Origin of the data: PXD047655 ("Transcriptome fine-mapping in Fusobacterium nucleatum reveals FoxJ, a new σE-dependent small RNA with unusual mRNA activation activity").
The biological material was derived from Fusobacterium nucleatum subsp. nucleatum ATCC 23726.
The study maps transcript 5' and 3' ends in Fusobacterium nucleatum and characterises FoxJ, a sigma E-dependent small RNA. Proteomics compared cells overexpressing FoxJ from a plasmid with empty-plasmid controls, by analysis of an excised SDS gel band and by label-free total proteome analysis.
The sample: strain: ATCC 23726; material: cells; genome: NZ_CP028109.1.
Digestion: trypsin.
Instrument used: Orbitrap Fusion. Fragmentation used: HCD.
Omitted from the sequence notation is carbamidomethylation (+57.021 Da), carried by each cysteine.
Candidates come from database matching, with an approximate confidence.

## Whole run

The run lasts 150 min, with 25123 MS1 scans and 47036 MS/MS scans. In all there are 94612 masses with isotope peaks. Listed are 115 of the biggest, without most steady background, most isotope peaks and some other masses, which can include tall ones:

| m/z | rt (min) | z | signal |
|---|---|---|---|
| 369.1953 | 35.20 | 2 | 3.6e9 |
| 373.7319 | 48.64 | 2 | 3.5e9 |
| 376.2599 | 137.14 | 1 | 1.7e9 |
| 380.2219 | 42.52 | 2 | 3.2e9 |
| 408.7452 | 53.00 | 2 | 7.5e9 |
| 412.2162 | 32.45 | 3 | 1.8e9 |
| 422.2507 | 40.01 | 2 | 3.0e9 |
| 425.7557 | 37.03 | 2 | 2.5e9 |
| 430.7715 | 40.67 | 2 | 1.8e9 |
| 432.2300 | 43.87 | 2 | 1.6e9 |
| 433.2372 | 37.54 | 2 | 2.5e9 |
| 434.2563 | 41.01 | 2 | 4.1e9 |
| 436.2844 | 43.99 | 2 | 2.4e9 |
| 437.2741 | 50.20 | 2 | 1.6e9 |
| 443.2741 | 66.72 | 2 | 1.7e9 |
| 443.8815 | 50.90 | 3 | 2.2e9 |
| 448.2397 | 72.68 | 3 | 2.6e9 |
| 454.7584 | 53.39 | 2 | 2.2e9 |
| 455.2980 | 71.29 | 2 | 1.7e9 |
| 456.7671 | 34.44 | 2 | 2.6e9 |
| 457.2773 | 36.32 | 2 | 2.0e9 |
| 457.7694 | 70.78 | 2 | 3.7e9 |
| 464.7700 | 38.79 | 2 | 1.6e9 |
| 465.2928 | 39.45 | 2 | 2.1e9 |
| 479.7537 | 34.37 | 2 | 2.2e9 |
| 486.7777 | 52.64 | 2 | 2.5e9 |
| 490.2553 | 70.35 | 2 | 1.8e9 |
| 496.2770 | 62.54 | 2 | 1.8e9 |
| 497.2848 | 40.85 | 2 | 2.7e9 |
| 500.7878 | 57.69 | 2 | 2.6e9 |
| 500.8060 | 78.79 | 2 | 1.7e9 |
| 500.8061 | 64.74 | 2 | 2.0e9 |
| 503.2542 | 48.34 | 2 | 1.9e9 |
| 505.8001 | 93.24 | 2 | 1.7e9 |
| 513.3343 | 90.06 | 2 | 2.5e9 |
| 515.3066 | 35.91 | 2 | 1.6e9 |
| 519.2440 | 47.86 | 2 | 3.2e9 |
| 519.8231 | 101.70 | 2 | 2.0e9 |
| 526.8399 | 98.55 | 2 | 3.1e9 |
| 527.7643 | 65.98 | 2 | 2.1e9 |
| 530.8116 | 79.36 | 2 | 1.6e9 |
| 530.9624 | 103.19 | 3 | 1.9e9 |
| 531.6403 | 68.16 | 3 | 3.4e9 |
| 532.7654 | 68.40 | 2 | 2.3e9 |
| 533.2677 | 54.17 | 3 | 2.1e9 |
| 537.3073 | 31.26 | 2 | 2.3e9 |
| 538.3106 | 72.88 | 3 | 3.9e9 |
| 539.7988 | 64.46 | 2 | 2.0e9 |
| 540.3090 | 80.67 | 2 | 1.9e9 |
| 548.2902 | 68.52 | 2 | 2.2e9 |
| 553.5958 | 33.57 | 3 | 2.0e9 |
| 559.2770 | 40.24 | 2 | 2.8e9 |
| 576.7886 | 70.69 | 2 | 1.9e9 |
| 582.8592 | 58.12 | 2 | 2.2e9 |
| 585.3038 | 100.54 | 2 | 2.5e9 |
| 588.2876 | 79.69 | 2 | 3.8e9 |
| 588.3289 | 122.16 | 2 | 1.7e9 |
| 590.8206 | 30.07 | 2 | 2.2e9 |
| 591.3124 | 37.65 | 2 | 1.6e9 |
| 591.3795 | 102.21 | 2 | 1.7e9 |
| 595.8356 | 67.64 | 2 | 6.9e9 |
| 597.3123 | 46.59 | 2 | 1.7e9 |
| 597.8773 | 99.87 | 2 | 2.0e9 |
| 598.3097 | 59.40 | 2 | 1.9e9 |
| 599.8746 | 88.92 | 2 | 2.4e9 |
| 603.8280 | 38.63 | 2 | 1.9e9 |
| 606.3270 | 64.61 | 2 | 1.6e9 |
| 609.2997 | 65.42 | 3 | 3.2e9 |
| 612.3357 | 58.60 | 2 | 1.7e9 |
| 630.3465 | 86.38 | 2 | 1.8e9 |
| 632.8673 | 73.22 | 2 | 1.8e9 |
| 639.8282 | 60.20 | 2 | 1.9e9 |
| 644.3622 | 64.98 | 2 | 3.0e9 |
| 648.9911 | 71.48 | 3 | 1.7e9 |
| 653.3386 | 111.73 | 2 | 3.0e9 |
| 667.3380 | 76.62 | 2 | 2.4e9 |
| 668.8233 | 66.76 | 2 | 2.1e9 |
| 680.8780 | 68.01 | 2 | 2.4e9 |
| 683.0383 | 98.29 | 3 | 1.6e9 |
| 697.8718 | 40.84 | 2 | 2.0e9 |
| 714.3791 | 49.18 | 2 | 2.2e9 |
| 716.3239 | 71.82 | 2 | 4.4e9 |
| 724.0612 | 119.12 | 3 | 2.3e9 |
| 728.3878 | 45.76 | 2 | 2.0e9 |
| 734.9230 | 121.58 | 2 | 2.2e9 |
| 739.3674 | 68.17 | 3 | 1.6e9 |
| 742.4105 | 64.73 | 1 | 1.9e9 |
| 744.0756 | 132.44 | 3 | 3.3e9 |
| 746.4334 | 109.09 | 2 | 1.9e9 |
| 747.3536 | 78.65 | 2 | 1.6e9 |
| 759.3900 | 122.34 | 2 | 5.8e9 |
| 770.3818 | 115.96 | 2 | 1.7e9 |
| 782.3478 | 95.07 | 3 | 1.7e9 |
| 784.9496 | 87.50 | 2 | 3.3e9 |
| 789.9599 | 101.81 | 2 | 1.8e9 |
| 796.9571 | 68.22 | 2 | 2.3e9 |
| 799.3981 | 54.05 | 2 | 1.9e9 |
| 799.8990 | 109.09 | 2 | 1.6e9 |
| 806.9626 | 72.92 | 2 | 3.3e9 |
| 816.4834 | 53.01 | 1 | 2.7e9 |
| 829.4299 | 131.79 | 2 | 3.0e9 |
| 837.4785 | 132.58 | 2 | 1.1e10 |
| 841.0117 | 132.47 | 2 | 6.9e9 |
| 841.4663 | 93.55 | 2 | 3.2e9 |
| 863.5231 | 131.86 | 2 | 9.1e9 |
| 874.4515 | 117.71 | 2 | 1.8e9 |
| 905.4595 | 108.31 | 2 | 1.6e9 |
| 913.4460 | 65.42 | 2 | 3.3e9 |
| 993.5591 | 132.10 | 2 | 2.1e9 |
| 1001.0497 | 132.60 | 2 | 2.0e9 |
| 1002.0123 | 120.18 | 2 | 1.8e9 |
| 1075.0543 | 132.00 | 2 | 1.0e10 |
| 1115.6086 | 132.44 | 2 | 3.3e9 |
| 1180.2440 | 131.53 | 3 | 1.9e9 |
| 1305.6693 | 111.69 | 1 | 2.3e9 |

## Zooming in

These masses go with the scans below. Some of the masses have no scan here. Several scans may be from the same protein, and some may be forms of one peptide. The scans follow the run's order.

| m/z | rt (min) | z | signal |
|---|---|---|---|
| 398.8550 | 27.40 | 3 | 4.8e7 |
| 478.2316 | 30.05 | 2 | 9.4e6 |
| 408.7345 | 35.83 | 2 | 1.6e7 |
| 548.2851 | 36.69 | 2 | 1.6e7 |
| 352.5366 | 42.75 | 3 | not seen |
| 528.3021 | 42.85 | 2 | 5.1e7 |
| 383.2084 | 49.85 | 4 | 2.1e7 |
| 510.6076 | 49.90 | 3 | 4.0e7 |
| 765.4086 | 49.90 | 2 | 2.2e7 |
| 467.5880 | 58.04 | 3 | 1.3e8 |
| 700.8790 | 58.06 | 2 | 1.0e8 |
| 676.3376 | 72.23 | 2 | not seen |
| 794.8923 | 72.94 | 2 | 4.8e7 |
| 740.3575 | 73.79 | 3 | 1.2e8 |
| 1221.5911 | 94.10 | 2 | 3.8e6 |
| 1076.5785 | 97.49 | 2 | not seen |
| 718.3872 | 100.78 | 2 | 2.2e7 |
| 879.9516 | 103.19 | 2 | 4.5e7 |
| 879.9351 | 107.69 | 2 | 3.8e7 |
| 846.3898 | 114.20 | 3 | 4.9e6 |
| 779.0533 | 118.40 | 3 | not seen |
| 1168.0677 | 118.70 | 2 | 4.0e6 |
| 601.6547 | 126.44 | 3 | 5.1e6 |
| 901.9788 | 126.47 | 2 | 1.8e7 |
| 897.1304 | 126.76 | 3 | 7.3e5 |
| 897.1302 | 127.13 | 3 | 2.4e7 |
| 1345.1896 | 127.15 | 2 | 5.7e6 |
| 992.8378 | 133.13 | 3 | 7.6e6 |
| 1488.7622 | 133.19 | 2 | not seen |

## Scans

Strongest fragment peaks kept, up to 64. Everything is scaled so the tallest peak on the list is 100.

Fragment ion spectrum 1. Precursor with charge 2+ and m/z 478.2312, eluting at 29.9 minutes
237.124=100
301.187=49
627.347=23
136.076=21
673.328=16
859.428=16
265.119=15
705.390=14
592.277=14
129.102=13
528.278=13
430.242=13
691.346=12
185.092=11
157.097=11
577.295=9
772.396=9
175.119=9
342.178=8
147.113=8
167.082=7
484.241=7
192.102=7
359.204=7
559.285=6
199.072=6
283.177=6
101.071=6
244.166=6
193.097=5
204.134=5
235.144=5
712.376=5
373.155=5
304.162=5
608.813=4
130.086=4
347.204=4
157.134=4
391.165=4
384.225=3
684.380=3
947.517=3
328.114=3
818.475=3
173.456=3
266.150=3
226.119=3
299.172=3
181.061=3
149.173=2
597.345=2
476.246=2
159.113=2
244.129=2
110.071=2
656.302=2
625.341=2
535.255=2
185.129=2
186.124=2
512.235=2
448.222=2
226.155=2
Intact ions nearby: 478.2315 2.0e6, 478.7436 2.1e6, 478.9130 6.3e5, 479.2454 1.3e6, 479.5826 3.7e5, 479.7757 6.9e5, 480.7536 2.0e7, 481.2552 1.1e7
Candidate peptides:
1. TYVGSM[+15.9949]PGK (high)
Source protein: Lon protease (lon, Q8RHK0)
Annotated peaks:
y1-H2O: 129.102
y1-NH3: 130.086
Y immonium: 136.076
y1: 147.113
int. VG: 157.097
y2-H2O: 186.124
y2: 204.134
int. VGS-H2O: 226.119
a2: 237.124
int. VGS: 244.129
b2: 265.119
y3-H2O: 283.177
y3: 301.187
y4-CH4SO: 384.225
int. VGSM[+15.9949]: 391.165
y4: 448.222
y6-CH4SO: 528.278
y5: 535.255
y6: 592.277
y7-CH4SO: 627.347
y7-H2O: 673.328
y7: 691.346

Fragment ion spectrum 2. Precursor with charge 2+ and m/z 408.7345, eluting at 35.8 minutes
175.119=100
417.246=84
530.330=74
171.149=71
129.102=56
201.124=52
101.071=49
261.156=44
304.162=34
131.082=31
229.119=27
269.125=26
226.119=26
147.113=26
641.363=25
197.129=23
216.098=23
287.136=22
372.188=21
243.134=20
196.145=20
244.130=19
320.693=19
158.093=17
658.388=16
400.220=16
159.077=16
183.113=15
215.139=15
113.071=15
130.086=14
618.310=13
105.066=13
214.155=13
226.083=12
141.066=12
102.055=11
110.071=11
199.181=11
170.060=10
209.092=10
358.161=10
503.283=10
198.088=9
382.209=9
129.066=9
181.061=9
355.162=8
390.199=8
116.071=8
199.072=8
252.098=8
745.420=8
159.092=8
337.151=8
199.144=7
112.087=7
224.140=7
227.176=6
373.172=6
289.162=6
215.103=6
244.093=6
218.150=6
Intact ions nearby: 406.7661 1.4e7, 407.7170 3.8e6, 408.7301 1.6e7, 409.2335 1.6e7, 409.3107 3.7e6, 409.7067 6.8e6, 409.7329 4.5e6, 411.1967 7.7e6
Candidate peptides:
1. ASQILER (high)
Source protein: Lon protease (lon, Q8RHK0)
Annotated peaks:
Q immonium: 101.071
E immonium: 102.055
R-NH3 immonium: 112.087
a2: 131.082
b2-H2O: 141.066
y1-NH3: 158.093
b2: 159.077
y1: 175.119
b3-H2O: 269.125
b3: 287.136
y2: 304.162
y5-H2O++: 320.693
b4-H2O: 382.209
b4: 400.220
y3: 417.246
y4: 530.330
y5-NH3: 641.363
y5: 658.388
y6: 745.420

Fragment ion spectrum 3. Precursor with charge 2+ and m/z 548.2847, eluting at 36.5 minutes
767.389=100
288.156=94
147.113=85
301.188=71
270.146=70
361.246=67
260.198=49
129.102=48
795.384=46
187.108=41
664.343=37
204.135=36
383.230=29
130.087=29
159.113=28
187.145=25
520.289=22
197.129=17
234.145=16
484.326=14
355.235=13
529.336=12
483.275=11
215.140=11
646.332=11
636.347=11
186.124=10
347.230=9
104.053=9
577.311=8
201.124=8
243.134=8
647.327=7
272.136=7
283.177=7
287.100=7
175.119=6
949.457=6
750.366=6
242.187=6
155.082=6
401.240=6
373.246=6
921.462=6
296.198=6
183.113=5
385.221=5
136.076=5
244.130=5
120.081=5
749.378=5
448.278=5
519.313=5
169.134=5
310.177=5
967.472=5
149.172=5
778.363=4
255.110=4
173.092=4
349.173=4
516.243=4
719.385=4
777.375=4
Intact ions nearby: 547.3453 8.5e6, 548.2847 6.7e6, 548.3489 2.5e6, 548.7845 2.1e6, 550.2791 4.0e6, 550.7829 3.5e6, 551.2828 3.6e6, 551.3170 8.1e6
Relative to scan 1, the neutral mass is about 140.11 Da heavier. The peaks in common include that scan's y1, y2 and y3.
Candidate peptides:
1. RTYVGSMPGK (high)
Source protein: Lon protease (lon, Q8RHK0)
Annotated peaks:
M immonium: 104.053
y1-H2O: 129.102
y1-NH3: 130.087
Y immonium: 136.076
y1: 147.113
y2-H2O: 186.124
y2-NH3: 187.108
y2: 204.135
int. VGS: 244.130
y3-H2O: 283.177
y3: 301.188
b4: 520.289
b5: 577.311
a6: 636.347
b6-H2O: 646.332
b6: 664.343
a7: 767.389
b7-H2O: 777.375
b7-NH3: 778.363
b7: 795.384
a9: 921.462
b9: 949.457

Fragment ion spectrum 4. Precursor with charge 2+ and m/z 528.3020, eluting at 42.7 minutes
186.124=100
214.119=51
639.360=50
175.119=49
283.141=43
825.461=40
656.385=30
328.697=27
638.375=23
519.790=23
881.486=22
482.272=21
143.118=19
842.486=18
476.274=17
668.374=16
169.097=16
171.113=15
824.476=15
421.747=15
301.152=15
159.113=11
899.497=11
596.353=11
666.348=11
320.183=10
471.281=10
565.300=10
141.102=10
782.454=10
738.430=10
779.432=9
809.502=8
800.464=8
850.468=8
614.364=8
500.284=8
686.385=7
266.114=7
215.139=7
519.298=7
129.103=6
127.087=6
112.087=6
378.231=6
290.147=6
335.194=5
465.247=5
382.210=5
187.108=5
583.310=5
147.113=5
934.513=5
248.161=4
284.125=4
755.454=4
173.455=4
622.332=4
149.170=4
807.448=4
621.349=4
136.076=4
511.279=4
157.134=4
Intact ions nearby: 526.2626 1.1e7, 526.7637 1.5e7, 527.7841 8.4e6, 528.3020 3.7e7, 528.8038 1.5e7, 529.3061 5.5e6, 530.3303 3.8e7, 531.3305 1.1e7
Candidate peptides:
1. NVSVPLRDR (high)
Source protein: a variant or close relative of Lon protease (lon, Q8RHK0)
Annotated peaks:
R-NH3 immonium: 112.087
int. VS-CO: 159.113
int. VS-H2O: 169.097
y1: 175.119
a2: 186.124
int. VS: 187.108
b2: 214.119
b3-H2O: 283.141
b3-NH3: 284.125
y2: 290.147
b3: 301.152
y5-NH3++: 320.183
y5++: 328.697
y6++: 378.231
b4-H2O: 382.210
y7++: 421.747
y8++: 471.281
int. PLRD: 482.272
prec-H2O++: 519.298
prec-NH3++: 519.790
y5-H2O: 638.375
y5-NH3: 639.360
y5: 656.385
y6-NH3: 738.430
y6: 755.454
y7-H2O: 824.476
y7-NH3: 825.461
y7: 842.486
b8: 881.486

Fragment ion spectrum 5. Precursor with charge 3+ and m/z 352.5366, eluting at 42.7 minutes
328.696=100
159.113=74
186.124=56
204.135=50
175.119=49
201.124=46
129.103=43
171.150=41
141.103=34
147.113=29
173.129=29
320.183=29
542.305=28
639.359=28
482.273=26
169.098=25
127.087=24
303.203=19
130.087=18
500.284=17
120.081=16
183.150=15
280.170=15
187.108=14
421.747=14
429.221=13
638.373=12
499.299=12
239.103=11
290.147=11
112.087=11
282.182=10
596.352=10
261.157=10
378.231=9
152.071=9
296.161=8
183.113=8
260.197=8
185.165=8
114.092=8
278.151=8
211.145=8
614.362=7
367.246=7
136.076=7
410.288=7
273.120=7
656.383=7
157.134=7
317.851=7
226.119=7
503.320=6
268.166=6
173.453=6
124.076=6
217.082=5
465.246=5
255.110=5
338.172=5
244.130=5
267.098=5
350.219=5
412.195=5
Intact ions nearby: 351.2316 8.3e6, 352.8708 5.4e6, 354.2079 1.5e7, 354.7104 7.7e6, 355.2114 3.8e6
The same neutral mass as scan 4, at another charge and at about the same time. Recurring here: scan 4's y1, y2, y5, y5++, y6++ and y7++.
Candidate peptides:
1. NVSVPLRDR (high)
Source protein: a variant or close relative of Lon protease (lon, Q8RHK0)
Annotated peaks:
R-NH3 immonium: 112.087
y1: 175.119
a2: 186.124
y2-NH3: 273.120
y4++: 280.170
y2: 290.147
y5-NH3++: 320.183
y5++: 328.696
int. PLR: 367.246
y6++: 378.231
y7++: 421.747
y3-NH3: 429.221
int. PLRD: 482.273
y4-NH3: 542.305
y5-H2O: 638.373
y5-NH3: 639.359
y5: 656.383

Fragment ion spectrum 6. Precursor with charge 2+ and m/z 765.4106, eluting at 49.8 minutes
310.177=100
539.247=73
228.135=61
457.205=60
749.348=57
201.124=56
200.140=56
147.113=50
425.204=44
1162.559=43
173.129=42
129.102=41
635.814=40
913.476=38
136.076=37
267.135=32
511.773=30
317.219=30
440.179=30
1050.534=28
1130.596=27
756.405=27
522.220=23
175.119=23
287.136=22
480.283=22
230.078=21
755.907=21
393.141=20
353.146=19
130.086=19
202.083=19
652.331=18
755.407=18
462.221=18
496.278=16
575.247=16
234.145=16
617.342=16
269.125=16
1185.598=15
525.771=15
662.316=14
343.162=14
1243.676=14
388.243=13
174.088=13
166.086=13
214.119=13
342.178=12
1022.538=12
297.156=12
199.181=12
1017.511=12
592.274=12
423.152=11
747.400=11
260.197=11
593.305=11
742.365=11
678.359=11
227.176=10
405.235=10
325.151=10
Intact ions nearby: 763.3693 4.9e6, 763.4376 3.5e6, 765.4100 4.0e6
Compared with scan 2, the neutral mass is about 713.35 Da heavier. The peaks in common include scan 2's b3. Moved by the same mass: that scan's y2 to 1017.511 (y8 here), y3 to 1130.596 (y9 here), y4 to 1243.676 (y10 here).
Candidate peptides:
1. ASQILERDHYGLK (high)
Source protein: Lon protease (lon, Q8RHK0)
Annotated peaks:
y1-H2O: 129.102
y1-NH3: 130.086
Y immonium: 136.076
y1: 147.113
y2: 260.197
b3-H2O: 269.125
b3: 287.136
y3: 317.219
y4: 480.283
b5-NH3: 496.278
b9++: 525.771
y5: 617.342
b11++: 635.814
prec-H2O++: 756.405
b8: 913.476
y8: 1017.511
a9: 1022.538
b9: 1050.534
y9: 1130.596
y10: 1243.676

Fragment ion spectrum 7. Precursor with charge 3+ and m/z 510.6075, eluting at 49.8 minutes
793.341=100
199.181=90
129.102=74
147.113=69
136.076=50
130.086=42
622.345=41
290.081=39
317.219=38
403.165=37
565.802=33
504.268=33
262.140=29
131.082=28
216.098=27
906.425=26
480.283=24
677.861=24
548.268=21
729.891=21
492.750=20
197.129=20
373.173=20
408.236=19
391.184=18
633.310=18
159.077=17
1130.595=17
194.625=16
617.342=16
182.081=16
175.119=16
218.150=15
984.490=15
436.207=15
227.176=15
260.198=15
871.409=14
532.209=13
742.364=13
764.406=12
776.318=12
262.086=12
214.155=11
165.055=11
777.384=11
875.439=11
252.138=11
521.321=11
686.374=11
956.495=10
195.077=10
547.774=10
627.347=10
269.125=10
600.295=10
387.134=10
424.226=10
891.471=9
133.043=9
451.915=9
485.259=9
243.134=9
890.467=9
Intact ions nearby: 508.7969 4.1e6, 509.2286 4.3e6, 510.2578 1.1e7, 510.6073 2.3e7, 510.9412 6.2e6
Same neutral mass as scan 6, at another charge and at about the same time. The peaks in common include scan 6's y1, y2, y3, y4, y5 and y9.
Candidate peptides:
1. ASQILERDHYGLK (high)
Source protein: Lon protease (lon, Q8RHK0)
Annotated peaks:
y1-H2O: 129.102
y1-NH3: 130.086
a2: 131.082
Y immonium: 136.076
y1: 147.113
b2: 159.077
y2: 260.198
b3-H2O: 269.125
y3: 317.219
y4: 480.283
y9++: 565.802
y5: 617.342
y10++: 622.345
y11-NH3++: 677.861
y11++: 686.374
y12++: 729.891
y9: 1130.595

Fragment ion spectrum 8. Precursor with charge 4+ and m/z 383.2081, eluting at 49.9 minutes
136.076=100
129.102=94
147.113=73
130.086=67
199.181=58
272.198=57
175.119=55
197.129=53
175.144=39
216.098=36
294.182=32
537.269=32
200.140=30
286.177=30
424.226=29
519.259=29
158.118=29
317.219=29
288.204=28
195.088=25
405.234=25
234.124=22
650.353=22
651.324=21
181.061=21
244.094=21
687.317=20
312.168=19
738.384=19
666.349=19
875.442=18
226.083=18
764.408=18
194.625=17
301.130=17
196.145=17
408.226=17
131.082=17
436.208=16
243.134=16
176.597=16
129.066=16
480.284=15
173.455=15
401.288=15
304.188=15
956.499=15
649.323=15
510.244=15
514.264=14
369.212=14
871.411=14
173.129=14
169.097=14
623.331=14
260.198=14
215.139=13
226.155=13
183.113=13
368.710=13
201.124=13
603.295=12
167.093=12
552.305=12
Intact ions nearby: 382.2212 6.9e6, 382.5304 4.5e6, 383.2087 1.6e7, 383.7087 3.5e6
The same neutral mass as scan 7, at another charge and at about the same time. Recurring here: scan 7's y1, y2, y3 and y4.
Candidate peptides:
1. ASQILERDHYGLK (fairly high)
Source protein: Lon protease (lon, Q8RHK0)
Annotated peaks:
y1-H2O: 129.102
y1-NH3: 130.086
a2: 131.082
Y immonium: 136.076
y1: 147.113
y2: 260.198
y3: 317.219
y4: 480.284

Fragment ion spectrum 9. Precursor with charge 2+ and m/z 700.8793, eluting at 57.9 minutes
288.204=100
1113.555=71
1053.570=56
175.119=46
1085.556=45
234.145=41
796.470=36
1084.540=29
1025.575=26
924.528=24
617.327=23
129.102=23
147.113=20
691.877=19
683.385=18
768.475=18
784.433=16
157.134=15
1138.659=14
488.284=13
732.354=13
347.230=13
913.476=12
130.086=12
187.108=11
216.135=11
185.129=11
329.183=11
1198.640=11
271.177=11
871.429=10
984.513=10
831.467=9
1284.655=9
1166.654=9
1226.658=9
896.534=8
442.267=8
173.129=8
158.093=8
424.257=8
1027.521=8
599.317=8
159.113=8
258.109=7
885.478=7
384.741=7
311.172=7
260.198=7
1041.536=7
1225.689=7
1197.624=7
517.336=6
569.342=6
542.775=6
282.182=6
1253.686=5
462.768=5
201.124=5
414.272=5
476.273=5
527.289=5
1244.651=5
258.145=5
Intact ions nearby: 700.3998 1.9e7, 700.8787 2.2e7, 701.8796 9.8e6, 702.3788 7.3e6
Candidate peptides:
1. VSLGGVRDEAEIR (high)
Source protein: Lon protease (lon, Q8RHK0)
Annotated peaks:
y1-NH3: 158.093
a2: 159.113
int. SL-CO: 173.129
y1: 175.119
b2: 187.108
int. SL: 201.124
int. SLG: 258.145
y2-NH3: 271.177
b3-H2O: 282.182
y2: 288.204
y4: 488.284
y10-NH3++: 542.775
y5-H2O: 599.317
y5: 617.327
prec-H2O++: 691.877
y6: 732.354
b8: 784.433
y7-NH3: 871.429
a9: 885.478
b9: 913.476
b10: 984.513
y9-NH3: 1027.521
y10-NH3: 1084.540
a11: 1085.556
b11: 1113.555
y11-NH3: 1197.624
y12-NH3: 1284.655
Probably co-isolated: AIIRDGGIQELSK/2 at m/z 700.40, with y1 147.113, b2 185.129, y2 234.145, y3 347.230, y4 476.273, b5 569.342, b7 683.385, b8 796.470, b9 924.528, b10 1053.570, b11 1166.654, b12 1253.686

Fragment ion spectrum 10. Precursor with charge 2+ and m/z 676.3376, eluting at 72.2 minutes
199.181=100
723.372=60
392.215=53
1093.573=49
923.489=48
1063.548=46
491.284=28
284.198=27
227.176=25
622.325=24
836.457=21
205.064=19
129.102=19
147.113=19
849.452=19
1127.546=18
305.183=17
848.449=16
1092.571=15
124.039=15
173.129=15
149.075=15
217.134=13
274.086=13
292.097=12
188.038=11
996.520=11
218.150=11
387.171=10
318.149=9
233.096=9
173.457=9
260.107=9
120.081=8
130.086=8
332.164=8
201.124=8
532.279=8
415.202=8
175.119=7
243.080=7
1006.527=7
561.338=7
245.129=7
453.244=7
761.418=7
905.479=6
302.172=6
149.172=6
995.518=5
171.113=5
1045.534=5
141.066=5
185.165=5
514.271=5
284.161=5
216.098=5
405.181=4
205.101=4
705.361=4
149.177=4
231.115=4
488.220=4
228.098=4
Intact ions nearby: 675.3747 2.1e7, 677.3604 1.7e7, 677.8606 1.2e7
Candidate peptides:
1. MQPFSAESSVIR (fairly high)
Source protein: Lon protease (lon, Q8RHK0)
Annotated peaks:
F immonium: 120.081
y1: 175.119
b2-NH3: 243.080
b2: 260.107
y5: 561.338
y7: 761.418
y8: 848.449
y9: 995.518
y10: 1092.571

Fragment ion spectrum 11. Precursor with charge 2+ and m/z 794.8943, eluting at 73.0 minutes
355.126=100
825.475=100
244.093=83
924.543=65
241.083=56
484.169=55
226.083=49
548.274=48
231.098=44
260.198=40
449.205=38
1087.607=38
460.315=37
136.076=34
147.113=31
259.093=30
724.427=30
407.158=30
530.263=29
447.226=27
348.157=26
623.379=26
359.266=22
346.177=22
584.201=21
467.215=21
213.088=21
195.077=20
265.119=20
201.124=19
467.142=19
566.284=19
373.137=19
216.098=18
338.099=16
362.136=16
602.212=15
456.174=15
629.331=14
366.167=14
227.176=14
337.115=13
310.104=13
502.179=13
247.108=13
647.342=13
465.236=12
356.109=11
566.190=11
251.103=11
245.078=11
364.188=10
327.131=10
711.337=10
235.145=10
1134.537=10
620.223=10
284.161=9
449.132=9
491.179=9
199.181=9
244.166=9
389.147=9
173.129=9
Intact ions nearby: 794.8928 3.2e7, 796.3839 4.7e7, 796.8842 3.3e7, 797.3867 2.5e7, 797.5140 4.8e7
Candidate peptides:
1. EENEYVTTYTVIK (high)
Source protein: Lon protease (lon, Q8RHK0)
Annotated peaks:
Y immonium: 136.076
y1: 147.113
int. VT-CO: 173.129
int. VT: 201.124
int. EN-CO: 216.098
int. EN-H2O: 226.083
a2: 231.098
b2-H2O: 241.083
int. EN: 244.093
int. TY-H2O: 247.108
b2: 259.093
y2: 260.198
int. TY: 265.119
int. YVT-H2O: 346.177
int. TTY-H2O: 348.157
b3-H2O: 355.126
b3-NH3: 356.109
y3: 359.266
int. YVT: 364.188
int. TTY: 366.167
b3: 373.137
int. NEY-H2O: 389.147
int. NEY: 407.158
y4: 460.315
int. YVTT: 465.236
int. TTYT: 467.215
b4-H2O: 484.169
b4: 502.179
y5: 623.379
y6: 724.427
y7: 825.475
y8: 924.543
y9: 1087.607

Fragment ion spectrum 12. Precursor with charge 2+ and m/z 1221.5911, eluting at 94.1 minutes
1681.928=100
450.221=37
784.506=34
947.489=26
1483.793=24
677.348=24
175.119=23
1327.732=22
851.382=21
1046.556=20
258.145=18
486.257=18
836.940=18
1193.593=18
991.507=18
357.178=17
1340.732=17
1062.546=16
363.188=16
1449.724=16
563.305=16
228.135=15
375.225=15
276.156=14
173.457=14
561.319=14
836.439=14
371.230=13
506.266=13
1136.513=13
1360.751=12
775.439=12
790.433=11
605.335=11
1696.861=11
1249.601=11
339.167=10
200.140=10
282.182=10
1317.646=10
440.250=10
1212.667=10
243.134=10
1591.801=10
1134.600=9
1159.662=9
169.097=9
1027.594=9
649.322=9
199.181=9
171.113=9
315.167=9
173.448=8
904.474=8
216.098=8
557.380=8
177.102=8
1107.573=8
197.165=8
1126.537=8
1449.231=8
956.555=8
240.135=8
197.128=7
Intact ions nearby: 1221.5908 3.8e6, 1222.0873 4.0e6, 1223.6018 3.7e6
Candidate peptides:
1. KIEDYSN[+0.9840]GLDIMASNLNISSEK (high)
Source protein: Lon protease (lon, Q8RHK0)
Annotated peaks:
y2-H2O: 258.145
y2: 276.156
int. SNL: 315.167
y3: 363.188
b3: 371.230
y4: 450.221
b4: 486.257
y5: 563.305
b5: 649.322
y6: 677.348
y7: 790.433
b7: 851.382
y8: 904.474
y9: 991.507
y10: 1062.546
b10: 1136.513
y11: 1193.593
b11: 1249.601
y15: 1591.801

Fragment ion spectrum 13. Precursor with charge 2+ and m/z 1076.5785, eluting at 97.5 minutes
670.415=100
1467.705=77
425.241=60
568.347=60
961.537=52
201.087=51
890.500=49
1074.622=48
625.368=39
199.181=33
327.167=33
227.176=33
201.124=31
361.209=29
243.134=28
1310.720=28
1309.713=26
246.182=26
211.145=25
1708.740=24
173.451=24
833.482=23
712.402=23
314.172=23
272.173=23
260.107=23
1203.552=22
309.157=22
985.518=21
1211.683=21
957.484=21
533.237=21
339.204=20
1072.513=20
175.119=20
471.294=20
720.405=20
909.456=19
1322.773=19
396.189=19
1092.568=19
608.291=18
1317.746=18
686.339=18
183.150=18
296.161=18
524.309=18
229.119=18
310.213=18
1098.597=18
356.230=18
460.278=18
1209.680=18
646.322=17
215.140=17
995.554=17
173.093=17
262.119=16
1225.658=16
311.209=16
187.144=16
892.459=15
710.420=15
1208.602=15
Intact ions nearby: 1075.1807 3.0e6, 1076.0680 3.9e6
Candidate peptides:
1. KLNPSMNGVILCLSGPPGIGK (fairly high)
Source protein: Lon protease (lon, Q8RHK0)
Annotated peaks:
b3-NH3: 339.204
b3: 356.230
y5: 471.294
y6: 568.347
y7: 625.368
y8: 712.402
y10: 985.518
y11: 1098.597
y12: 1211.683

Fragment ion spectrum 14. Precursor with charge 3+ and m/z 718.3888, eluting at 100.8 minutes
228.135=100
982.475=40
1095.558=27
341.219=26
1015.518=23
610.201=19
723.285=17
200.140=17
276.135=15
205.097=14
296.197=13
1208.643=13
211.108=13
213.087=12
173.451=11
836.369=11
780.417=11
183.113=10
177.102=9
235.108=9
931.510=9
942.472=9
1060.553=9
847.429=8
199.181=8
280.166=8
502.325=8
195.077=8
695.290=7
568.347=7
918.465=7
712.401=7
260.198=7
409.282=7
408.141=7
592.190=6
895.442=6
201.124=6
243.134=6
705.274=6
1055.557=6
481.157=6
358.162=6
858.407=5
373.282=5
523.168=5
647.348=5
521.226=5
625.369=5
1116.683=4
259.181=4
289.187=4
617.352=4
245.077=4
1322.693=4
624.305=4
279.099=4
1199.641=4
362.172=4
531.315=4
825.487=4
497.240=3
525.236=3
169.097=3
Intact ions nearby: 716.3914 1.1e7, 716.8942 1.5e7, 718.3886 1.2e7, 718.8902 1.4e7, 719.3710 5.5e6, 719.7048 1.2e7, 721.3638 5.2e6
Relative to scan 13, this peptide measures about 1.00 Da heavier. The peaks in common include scan 13's y6, y7 and y8.
Candidate peptides:
1. KLNPSMN[+0.9840]GVILCLSGPPGIGK (low)
2. KLN[+0.9840]PSMNGVILCLSGPPGIGK (very low)
Source protein: Lon protease (lon, Q8RHK0), if the peptide is right
Annotated peaks, taking the likeliest candidate:
y6: 568.347
y7: 625.369
y8: 712.401
y9: 825.487
b9: 942.472
b10: 1055.557

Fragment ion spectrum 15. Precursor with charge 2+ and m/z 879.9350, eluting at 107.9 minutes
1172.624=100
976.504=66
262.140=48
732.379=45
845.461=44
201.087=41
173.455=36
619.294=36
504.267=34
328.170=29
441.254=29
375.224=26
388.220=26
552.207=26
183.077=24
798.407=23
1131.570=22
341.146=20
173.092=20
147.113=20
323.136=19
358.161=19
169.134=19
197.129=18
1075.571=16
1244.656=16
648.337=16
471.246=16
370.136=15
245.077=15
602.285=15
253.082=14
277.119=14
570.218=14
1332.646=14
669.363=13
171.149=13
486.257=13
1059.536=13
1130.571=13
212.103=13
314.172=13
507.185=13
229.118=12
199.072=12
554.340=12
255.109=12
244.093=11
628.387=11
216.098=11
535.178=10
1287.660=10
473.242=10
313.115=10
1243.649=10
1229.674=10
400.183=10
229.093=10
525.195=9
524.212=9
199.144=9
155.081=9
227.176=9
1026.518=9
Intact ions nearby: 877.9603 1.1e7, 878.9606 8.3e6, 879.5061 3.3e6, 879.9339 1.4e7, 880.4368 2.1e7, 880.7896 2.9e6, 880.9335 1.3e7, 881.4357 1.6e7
Candidate peptides:
1. EAGTNNPVMLLDEIDK (high)
Source protein: Lon protease (lon, Q8RHK0)
Annotated peaks:
y1: 147.113
int. PV-CO: 169.134
a2: 173.092
b2-H2O: 183.077
int. PV: 197.129
b2: 201.087
int. NP: 212.103
int. TN: 216.098
int. LL: 227.176
int. NN: 229.093
int. LD: 229.118
int. DE: 245.077
y2: 262.140
int. PVM: 328.170
b4-H2O: 341.146
int. LDE: 358.161
y3: 375.224
int. PVML: 441.254
int. LLDE: 471.246
int. MLLD: 473.242
y4-H2O: 486.257
y4: 504.267
int. PVMLL: 554.340
b6-NH3: 570.218
y5: 619.294
int. PVMLLD: 669.363
y6: 732.379
y7: 845.461
y8: 976.504
y9: 1075.571
y10: 1172.624

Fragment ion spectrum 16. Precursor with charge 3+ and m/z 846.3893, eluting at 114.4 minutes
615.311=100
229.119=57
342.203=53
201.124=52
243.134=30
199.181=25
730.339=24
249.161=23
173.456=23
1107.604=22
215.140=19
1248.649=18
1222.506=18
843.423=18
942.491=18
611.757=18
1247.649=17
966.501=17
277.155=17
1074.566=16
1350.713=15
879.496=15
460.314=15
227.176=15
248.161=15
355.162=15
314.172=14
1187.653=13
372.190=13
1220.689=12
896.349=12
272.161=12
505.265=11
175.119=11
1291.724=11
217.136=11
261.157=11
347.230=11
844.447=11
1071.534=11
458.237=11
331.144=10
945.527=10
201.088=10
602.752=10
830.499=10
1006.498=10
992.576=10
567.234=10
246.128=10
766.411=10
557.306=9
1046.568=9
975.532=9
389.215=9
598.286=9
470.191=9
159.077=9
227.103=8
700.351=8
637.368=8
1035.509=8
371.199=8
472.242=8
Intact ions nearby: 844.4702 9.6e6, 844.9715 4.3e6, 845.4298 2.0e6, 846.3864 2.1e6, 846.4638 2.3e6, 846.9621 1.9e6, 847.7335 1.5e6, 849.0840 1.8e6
Candidate peptides:
1. MSN[+0.9840]DFKGDPASAMLEVLDPEQNK (medium)
Source protein: Lon protease (lon, Q8RHK0), if the peptide is right
Annotated peaks:
y2: 261.157
int. LEV: 342.203
int. PEQ: 355.162
y3-NH3: 372.190
y3: 389.215
int. DPEQ: 470.191
b11-H2O++: 567.234
y5-NH3: 598.286
b12-H2O++: 602.752
b12++: 611.757
y5: 615.311
y6: 730.339
y7: 843.423
b8: 896.349
y8: 942.491
y9: 1071.534
b12: 1222.506

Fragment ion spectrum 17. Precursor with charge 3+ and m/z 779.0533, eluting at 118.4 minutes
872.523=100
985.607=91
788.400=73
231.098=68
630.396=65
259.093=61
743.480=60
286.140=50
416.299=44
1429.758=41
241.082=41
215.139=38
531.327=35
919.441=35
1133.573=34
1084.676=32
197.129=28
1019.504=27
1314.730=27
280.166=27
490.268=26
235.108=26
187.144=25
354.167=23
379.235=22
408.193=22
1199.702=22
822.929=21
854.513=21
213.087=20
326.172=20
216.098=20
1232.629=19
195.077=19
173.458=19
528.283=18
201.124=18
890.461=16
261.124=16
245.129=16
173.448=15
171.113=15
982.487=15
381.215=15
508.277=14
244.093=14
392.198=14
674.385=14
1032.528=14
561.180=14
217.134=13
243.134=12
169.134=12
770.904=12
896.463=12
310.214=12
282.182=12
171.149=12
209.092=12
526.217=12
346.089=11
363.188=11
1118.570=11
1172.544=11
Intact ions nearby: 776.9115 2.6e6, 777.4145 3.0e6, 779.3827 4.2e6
Candidate peptides:
1. EELGDFSQDDDVIEIVDRLK (fairly high)
Source protein: Lon protease (lon, Q8RHK0)
Annotated peaks:
int. LG: 171.113
int. EL-CO: 215.139
int. SQ: 216.098
a2: 231.098
int. FS: 235.108
b2-H2O: 241.082
int. EL: 243.134
int. QD: 244.093
b2: 259.093
int. LGD: 286.140
int. DDD: 346.089
b3-H2O: 354.167
y3: 416.299
b5-H2O: 526.217
y4: 531.327
y5: 630.396
y6: 743.480
y13-NH3++: 770.904
y14++: 822.929
y7-H2O: 854.513
y7: 872.523
y15++: 896.463
y17++: 982.487
y8: 985.607
y9: 1084.676
y10: 1199.702
y11: 1314.730
y12: 1429.758
Probably co-isolated: EPVVTIMPYFFSK/2 at m/z 779.41, with b3 326.172, y3 381.215, y4 528.283, y6 788.400, y7 919.441, y8 1032.528, y9 1133.573

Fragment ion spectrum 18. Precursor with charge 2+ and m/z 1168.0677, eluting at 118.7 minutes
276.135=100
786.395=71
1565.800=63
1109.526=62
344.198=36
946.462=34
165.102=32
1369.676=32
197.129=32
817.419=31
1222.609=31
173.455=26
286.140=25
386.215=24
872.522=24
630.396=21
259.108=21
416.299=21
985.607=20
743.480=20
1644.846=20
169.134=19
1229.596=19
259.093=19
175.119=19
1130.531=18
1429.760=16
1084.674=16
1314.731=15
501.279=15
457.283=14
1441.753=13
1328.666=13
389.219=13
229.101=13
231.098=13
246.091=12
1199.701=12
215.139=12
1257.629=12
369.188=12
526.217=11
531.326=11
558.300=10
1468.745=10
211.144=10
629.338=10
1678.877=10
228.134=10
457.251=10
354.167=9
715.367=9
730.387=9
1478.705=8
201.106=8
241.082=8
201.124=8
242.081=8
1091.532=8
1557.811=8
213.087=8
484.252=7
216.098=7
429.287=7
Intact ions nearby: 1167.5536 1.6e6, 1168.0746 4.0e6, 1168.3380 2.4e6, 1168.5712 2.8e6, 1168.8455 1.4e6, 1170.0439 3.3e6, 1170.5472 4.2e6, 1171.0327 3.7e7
The same neutral mass as scan 17, at another charge and at about the same time. Shared peaks include scan 17's y5, y6, y7, y8, y9, y10, y11 and y12.
Candidate peptides:
1. EELGDFSQDDDVIEIVDRLK (high)
Source protein: Lon protease (lon, Q8RHK0)
Annotated peaks:
a2: 231.098
b2-H2O: 241.082
b2: 259.093
int. LGD: 286.140
b3-H2O: 354.167
y3: 416.299
b5-H2O: 526.217
y4: 531.326
y5: 630.396
y6: 743.480
y7: 872.522
y8: 985.607
y9: 1084.674
y10: 1199.701
y11: 1314.731
y12: 1429.760
y13: 1557.811
y14: 1644.846

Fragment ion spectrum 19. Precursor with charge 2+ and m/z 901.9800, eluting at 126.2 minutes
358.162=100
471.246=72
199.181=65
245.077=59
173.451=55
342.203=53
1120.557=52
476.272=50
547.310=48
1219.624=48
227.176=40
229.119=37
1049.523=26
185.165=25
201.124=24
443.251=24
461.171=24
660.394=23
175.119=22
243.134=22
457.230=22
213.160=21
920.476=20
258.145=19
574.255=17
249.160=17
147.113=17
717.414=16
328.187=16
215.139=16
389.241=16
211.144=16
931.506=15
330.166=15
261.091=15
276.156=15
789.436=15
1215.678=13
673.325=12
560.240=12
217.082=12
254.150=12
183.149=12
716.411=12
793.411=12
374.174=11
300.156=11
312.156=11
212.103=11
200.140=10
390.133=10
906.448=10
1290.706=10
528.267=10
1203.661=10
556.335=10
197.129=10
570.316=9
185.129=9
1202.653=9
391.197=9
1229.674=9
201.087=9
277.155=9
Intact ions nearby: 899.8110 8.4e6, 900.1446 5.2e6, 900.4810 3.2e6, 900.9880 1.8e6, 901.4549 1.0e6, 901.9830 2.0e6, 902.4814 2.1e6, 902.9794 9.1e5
Candidate peptides:
1. ILDEIVAEMEIASLEK (high)
Source protein: Lon protease (lon, Q8RHK0)
Annotated peaks:
y1: 147.113
int. IA: 185.129
int. IV-CO: 185.165
a2: 199.181
int. AE: 201.087
int. SL: 201.124
int. IV: 213.160
int. EI-CO: 215.139
int. DE-CO: 217.082
b2: 227.176
int. LD: 229.119
int. EI: 243.134
int. DE: 245.077
y2-H2O: 258.145
int. EM: 261.091
y2: 276.156
int. VAE: 300.156
int. SLE-H2O: 312.156
int. SLE: 330.166
b3: 342.203
int. LDE: 358.162
int. MEI: 374.174
y3: 389.241
int. EME: 390.133
a4: 443.251
int. DEIV: 457.230
int. AEME: 461.171
b4: 471.246
y4: 476.272
y5: 547.310
y6: 660.394
y7: 789.436
y8: 920.476
y9: 1049.523
y10: 1120.557
y11: 1219.624

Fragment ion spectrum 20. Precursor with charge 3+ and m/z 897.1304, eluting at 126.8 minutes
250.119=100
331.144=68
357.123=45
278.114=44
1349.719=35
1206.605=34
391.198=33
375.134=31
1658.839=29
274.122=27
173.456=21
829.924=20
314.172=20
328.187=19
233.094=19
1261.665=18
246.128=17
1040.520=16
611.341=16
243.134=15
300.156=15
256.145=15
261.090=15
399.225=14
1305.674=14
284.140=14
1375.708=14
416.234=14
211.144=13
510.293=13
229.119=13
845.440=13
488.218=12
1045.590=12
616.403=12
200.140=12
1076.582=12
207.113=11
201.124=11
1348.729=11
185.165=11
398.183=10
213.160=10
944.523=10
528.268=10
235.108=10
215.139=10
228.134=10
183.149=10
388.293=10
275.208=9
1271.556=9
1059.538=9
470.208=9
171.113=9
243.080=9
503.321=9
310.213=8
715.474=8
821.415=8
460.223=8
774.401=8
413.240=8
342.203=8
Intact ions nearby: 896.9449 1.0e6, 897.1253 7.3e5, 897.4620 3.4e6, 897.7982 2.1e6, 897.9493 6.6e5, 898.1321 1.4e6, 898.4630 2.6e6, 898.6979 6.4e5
Candidate peptides:
1. NYIEAVLDLPWNSETNDVLDLKK (high)
Source protein: a variant or close relative of Lon protease (lon, Q8RHK0)
Annotated peaks:
a2: 250.119
b2-NH3: 261.090
y2: 275.208
b2: 278.114
int. EAV: 300.156
int. IEA: 314.172
int. VLD: 328.187
int. LDL: 342.203
y3: 388.293
b3: 391.198
int. PWN: 398.183
int. AVLD: 399.225
int. IEAV: 413.240
y4: 503.321
y5: 616.403
y6: 715.474
y14-NH3++: 821.415
y14++: 829.924
y9: 1045.590
y11: 1261.665
y12: 1375.708
y14: 1658.839

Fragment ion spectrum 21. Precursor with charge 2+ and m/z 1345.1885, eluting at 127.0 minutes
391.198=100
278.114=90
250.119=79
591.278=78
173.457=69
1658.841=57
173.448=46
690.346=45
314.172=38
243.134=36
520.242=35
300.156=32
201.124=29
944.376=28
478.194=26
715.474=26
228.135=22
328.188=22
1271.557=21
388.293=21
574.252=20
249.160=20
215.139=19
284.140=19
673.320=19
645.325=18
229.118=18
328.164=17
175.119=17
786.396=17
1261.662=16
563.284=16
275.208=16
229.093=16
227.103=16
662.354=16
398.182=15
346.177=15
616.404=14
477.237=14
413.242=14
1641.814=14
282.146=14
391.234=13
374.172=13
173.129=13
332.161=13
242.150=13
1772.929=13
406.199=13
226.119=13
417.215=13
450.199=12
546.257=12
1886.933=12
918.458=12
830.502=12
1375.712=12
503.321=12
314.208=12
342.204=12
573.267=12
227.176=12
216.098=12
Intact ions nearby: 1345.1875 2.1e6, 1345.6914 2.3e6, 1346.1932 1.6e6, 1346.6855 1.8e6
Same neutral mass as scan 20, at another charge and at about the same time. Recurring here: scan 20's y2, y3, y4, y5, y6, y11, y12 and y14.
Candidate peptides:
1. NYIEAVLDLPWNSETNDVLDLKK (high)
Source protein: a variant or close relative of Lon protease (lon, Q8RHK0)
Annotated peaks:
int. LD-CO: 201.124
int. IE-CO: 215.139
int. TN: 216.098
int. LD: 229.118
int. IE: 243.134
a2: 250.119
y2: 275.208
b2: 278.114
int. EAV-H2O: 282.146
int. PW: 284.140
int. EAV: 300.156
int. IEA: 314.172
int. VLD: 328.188
int. LDL: 342.204
b3-NH3: 374.172
y3: 388.293
b3: 391.198
int. PWN: 398.182
int. YIE: 406.199
int. IEAV: 413.242
int. YIEA: 477.237
y4: 503.321
b4: 520.242
a5: 563.284
b5-H2O: 573.267
b5-NH3: 574.252
b5: 591.278
y5: 616.404
a6: 662.354
b6-NH3: 673.320
b6: 690.346
y6: 715.474
y7: 830.502
b8: 918.458
y11: 1261.662
y12: 1375.712
y14-NH3: 1641.814
y14: 1658.841

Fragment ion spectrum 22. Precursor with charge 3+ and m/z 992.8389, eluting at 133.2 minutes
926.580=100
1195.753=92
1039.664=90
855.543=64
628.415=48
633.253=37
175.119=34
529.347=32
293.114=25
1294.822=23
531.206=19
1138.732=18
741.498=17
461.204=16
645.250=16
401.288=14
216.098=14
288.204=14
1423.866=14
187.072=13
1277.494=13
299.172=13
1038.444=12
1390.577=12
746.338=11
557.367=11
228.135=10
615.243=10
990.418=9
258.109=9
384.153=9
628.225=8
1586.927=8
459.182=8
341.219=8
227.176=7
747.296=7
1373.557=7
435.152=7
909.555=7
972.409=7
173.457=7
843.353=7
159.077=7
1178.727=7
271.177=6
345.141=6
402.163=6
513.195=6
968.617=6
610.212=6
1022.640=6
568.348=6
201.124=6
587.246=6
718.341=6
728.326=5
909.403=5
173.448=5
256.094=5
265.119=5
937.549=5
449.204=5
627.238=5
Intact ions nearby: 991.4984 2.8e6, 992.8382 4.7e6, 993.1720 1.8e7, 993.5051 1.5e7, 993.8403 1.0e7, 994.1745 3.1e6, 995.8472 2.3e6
Candidate peptides:
1. DASQENPTFDGDIYEVGVIANIVQIIR (high)
Source protein: Lon protease (lon, Q8RHK0)
Annotated peaks:
a2: 159.077
y1: 175.119
b2: 187.072
int. SQ: 216.098
int. II: 227.176
int. NI: 228.135
b3-H2O: 256.094
int. QE: 258.109
int. YE-CO: 265.119
y2-NH3: 271.177
y2: 288.204
int. YE: 293.114
int. IAN: 299.172
int. IVQ: 341.219
int. SQE: 345.141
b4-H2O: 384.153
y3: 401.288
b4: 402.163
int. FDGD: 435.152
int. GDIY: 449.204
int. SQEN: 459.182
int. PTFD: 461.204
b5-H2O: 513.195
y4: 529.347
b5: 531.206
b6-H2O: 627.238
b6-NH3: 628.225
y5: 628.415
int. PTFDGD: 633.253
b6: 645.250
y6: 741.498
b8: 843.353
y7: 855.543
y8-NH3: 909.555
y8: 926.580
b9-H2O: 972.409
b9: 990.418
y9-NH3: 1022.640
y9: 1039.664
y10: 1138.732
y11-NH3: 1178.727
y11: 1195.753
b12: 1277.494
y12: 1294.822
b13-NH3: 1373.557
b13: 1390.577
y13: 1423.866
y14: 1586.927

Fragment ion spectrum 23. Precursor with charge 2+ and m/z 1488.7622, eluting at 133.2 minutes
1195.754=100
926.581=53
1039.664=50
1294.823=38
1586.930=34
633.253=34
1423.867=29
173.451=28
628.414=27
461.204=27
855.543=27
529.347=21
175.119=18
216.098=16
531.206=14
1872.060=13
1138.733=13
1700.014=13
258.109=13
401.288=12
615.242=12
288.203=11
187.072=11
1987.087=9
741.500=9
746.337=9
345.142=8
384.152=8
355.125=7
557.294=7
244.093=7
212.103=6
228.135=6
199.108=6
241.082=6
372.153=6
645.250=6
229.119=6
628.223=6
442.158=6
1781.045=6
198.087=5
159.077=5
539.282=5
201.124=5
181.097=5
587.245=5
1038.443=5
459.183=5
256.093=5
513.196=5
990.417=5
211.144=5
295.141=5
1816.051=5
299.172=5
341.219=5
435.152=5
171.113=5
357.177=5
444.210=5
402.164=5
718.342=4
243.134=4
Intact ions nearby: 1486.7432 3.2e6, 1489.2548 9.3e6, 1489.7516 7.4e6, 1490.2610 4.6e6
Same neutral mass as scan 22, at another charge and at about the same time. The peaks in common include scan 22's y7, y8, y9, y10, y11, y12, y13 and y14.
Candidate peptides:
1. DASQENPTFDGDIYEVGVIANIVQIIR (fairly high)
Source protein: Lon protease (lon, Q8RHK0)
Annotated peaks:
a2: 159.077
int. PT-CO: 171.113
y1: 175.119
int. PT-H2O: 181.097
b2: 187.072
int. SQ-H2O: 198.087
int. PT: 199.108
int. DI-CO: 201.124
int. NP: 212.103
int. SQ: 216.098
int. NI: 228.135
int. DI: 229.119
int. EN: 244.093
b3-H2O: 256.093
int. QE: 258.109
y2: 288.203
int. IAN: 299.172
int. IVQ: 341.219
int. SQE: 345.142
int. QEN: 372.153
b4-H2O: 384.152
y3: 401.288
b4: 402.164
int. FDGD: 435.152
int. SQEN: 459.183
int. PTFD: 461.204
b5-H2O: 513.196
y4: 529.347
b5: 531.206
b6-NH3: 628.223
y5: 628.414
int. PTFDGD: 633.253
b6: 645.250
y6: 741.500
y7: 855.543
y8: 926.581
b9: 990.417
y9: 1039.664
y10: 1138.733
y11: 1195.754
y12: 1294.823
y13: 1423.867
y14: 1586.930
y15: 1700.014
y17: 1872.060
y18: 1987.087

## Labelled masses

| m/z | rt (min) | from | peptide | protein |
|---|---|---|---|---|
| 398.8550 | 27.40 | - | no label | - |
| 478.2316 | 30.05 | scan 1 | TYVGSM[+15.9949]PGK | lon |
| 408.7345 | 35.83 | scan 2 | ASQILER | lon |
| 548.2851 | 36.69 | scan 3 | RTYVGSMPGK | lon |
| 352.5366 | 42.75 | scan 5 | NVSVPLRDR | a variant or close relative of lon |
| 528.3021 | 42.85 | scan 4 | NVSVPLRDR | a variant or close relative of lon |
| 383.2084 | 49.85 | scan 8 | ASQILERDHYGLK | lon |
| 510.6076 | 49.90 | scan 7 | ASQILERDHYGLK | lon |
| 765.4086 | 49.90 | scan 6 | ASQILERDHYGLK | lon |
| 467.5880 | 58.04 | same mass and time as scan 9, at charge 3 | VSLGGVRDEAEIR | lon |
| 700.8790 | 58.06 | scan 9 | VSLGGVRDEAEIR | lon |
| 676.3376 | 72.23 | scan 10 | MQPFSAESSVIR | lon |
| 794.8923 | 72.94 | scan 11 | EENEYVTTYTVIK | lon |
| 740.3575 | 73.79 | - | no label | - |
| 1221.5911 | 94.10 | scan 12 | KIEDYSN[+0.9840]GLDIMASNLNISSEK | lon |
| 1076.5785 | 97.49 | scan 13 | KLNPSMNGVILCLSGPPGIGK | lon |
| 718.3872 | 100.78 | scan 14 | KLNPSMN[+0.9840]GVILCLSGPPGIGK (uncertain) | lon, if the peptide is right |
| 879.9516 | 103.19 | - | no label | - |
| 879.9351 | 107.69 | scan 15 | EAGTNNPVMLLDEIDK | lon |
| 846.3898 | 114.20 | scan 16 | MSN[+0.9840]DFKGDPASAMLEVLDPEQNK (uncertain) | lon, if the peptide is right |
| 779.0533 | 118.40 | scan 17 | EELGDFSQDDDVIEIVDRLK | lon |
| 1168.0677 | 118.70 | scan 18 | EELGDFSQDDDVIEIVDRLK | lon |
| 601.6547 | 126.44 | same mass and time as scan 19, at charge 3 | ILDEIVAEMEIASLEK | lon |
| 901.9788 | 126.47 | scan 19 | ILDEIVAEMEIASLEK | lon |
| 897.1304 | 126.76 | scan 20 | NYIEAVLDLPWNSETNDVLDLKK | a variant or close relative of lon |
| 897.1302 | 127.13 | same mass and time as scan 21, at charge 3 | NYIEAVLDLPWNSETNDVLDLKK | a variant or close relative of lon |
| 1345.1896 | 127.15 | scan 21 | NYIEAVLDLPWNSETNDVLDLKK | a variant or close relative of lon |
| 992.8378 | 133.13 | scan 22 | DASQENPTFDGDIYEVGVIANIVQIIR | lon |
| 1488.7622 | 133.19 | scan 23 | DASQENPTFDGDIYEVGVIANIVQIIR | lon |

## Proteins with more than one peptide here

- Scans 1, 2, 3, 4, 5, 6, 7, 8, 9, 10, 11, 12, 13, 15, 17, 18, 19, 20, 21, 22 and 23: 15 peptides of Lon protease (lon, Q8RHK0) or of its close relatives. Scans 14 and 16 may belong here too.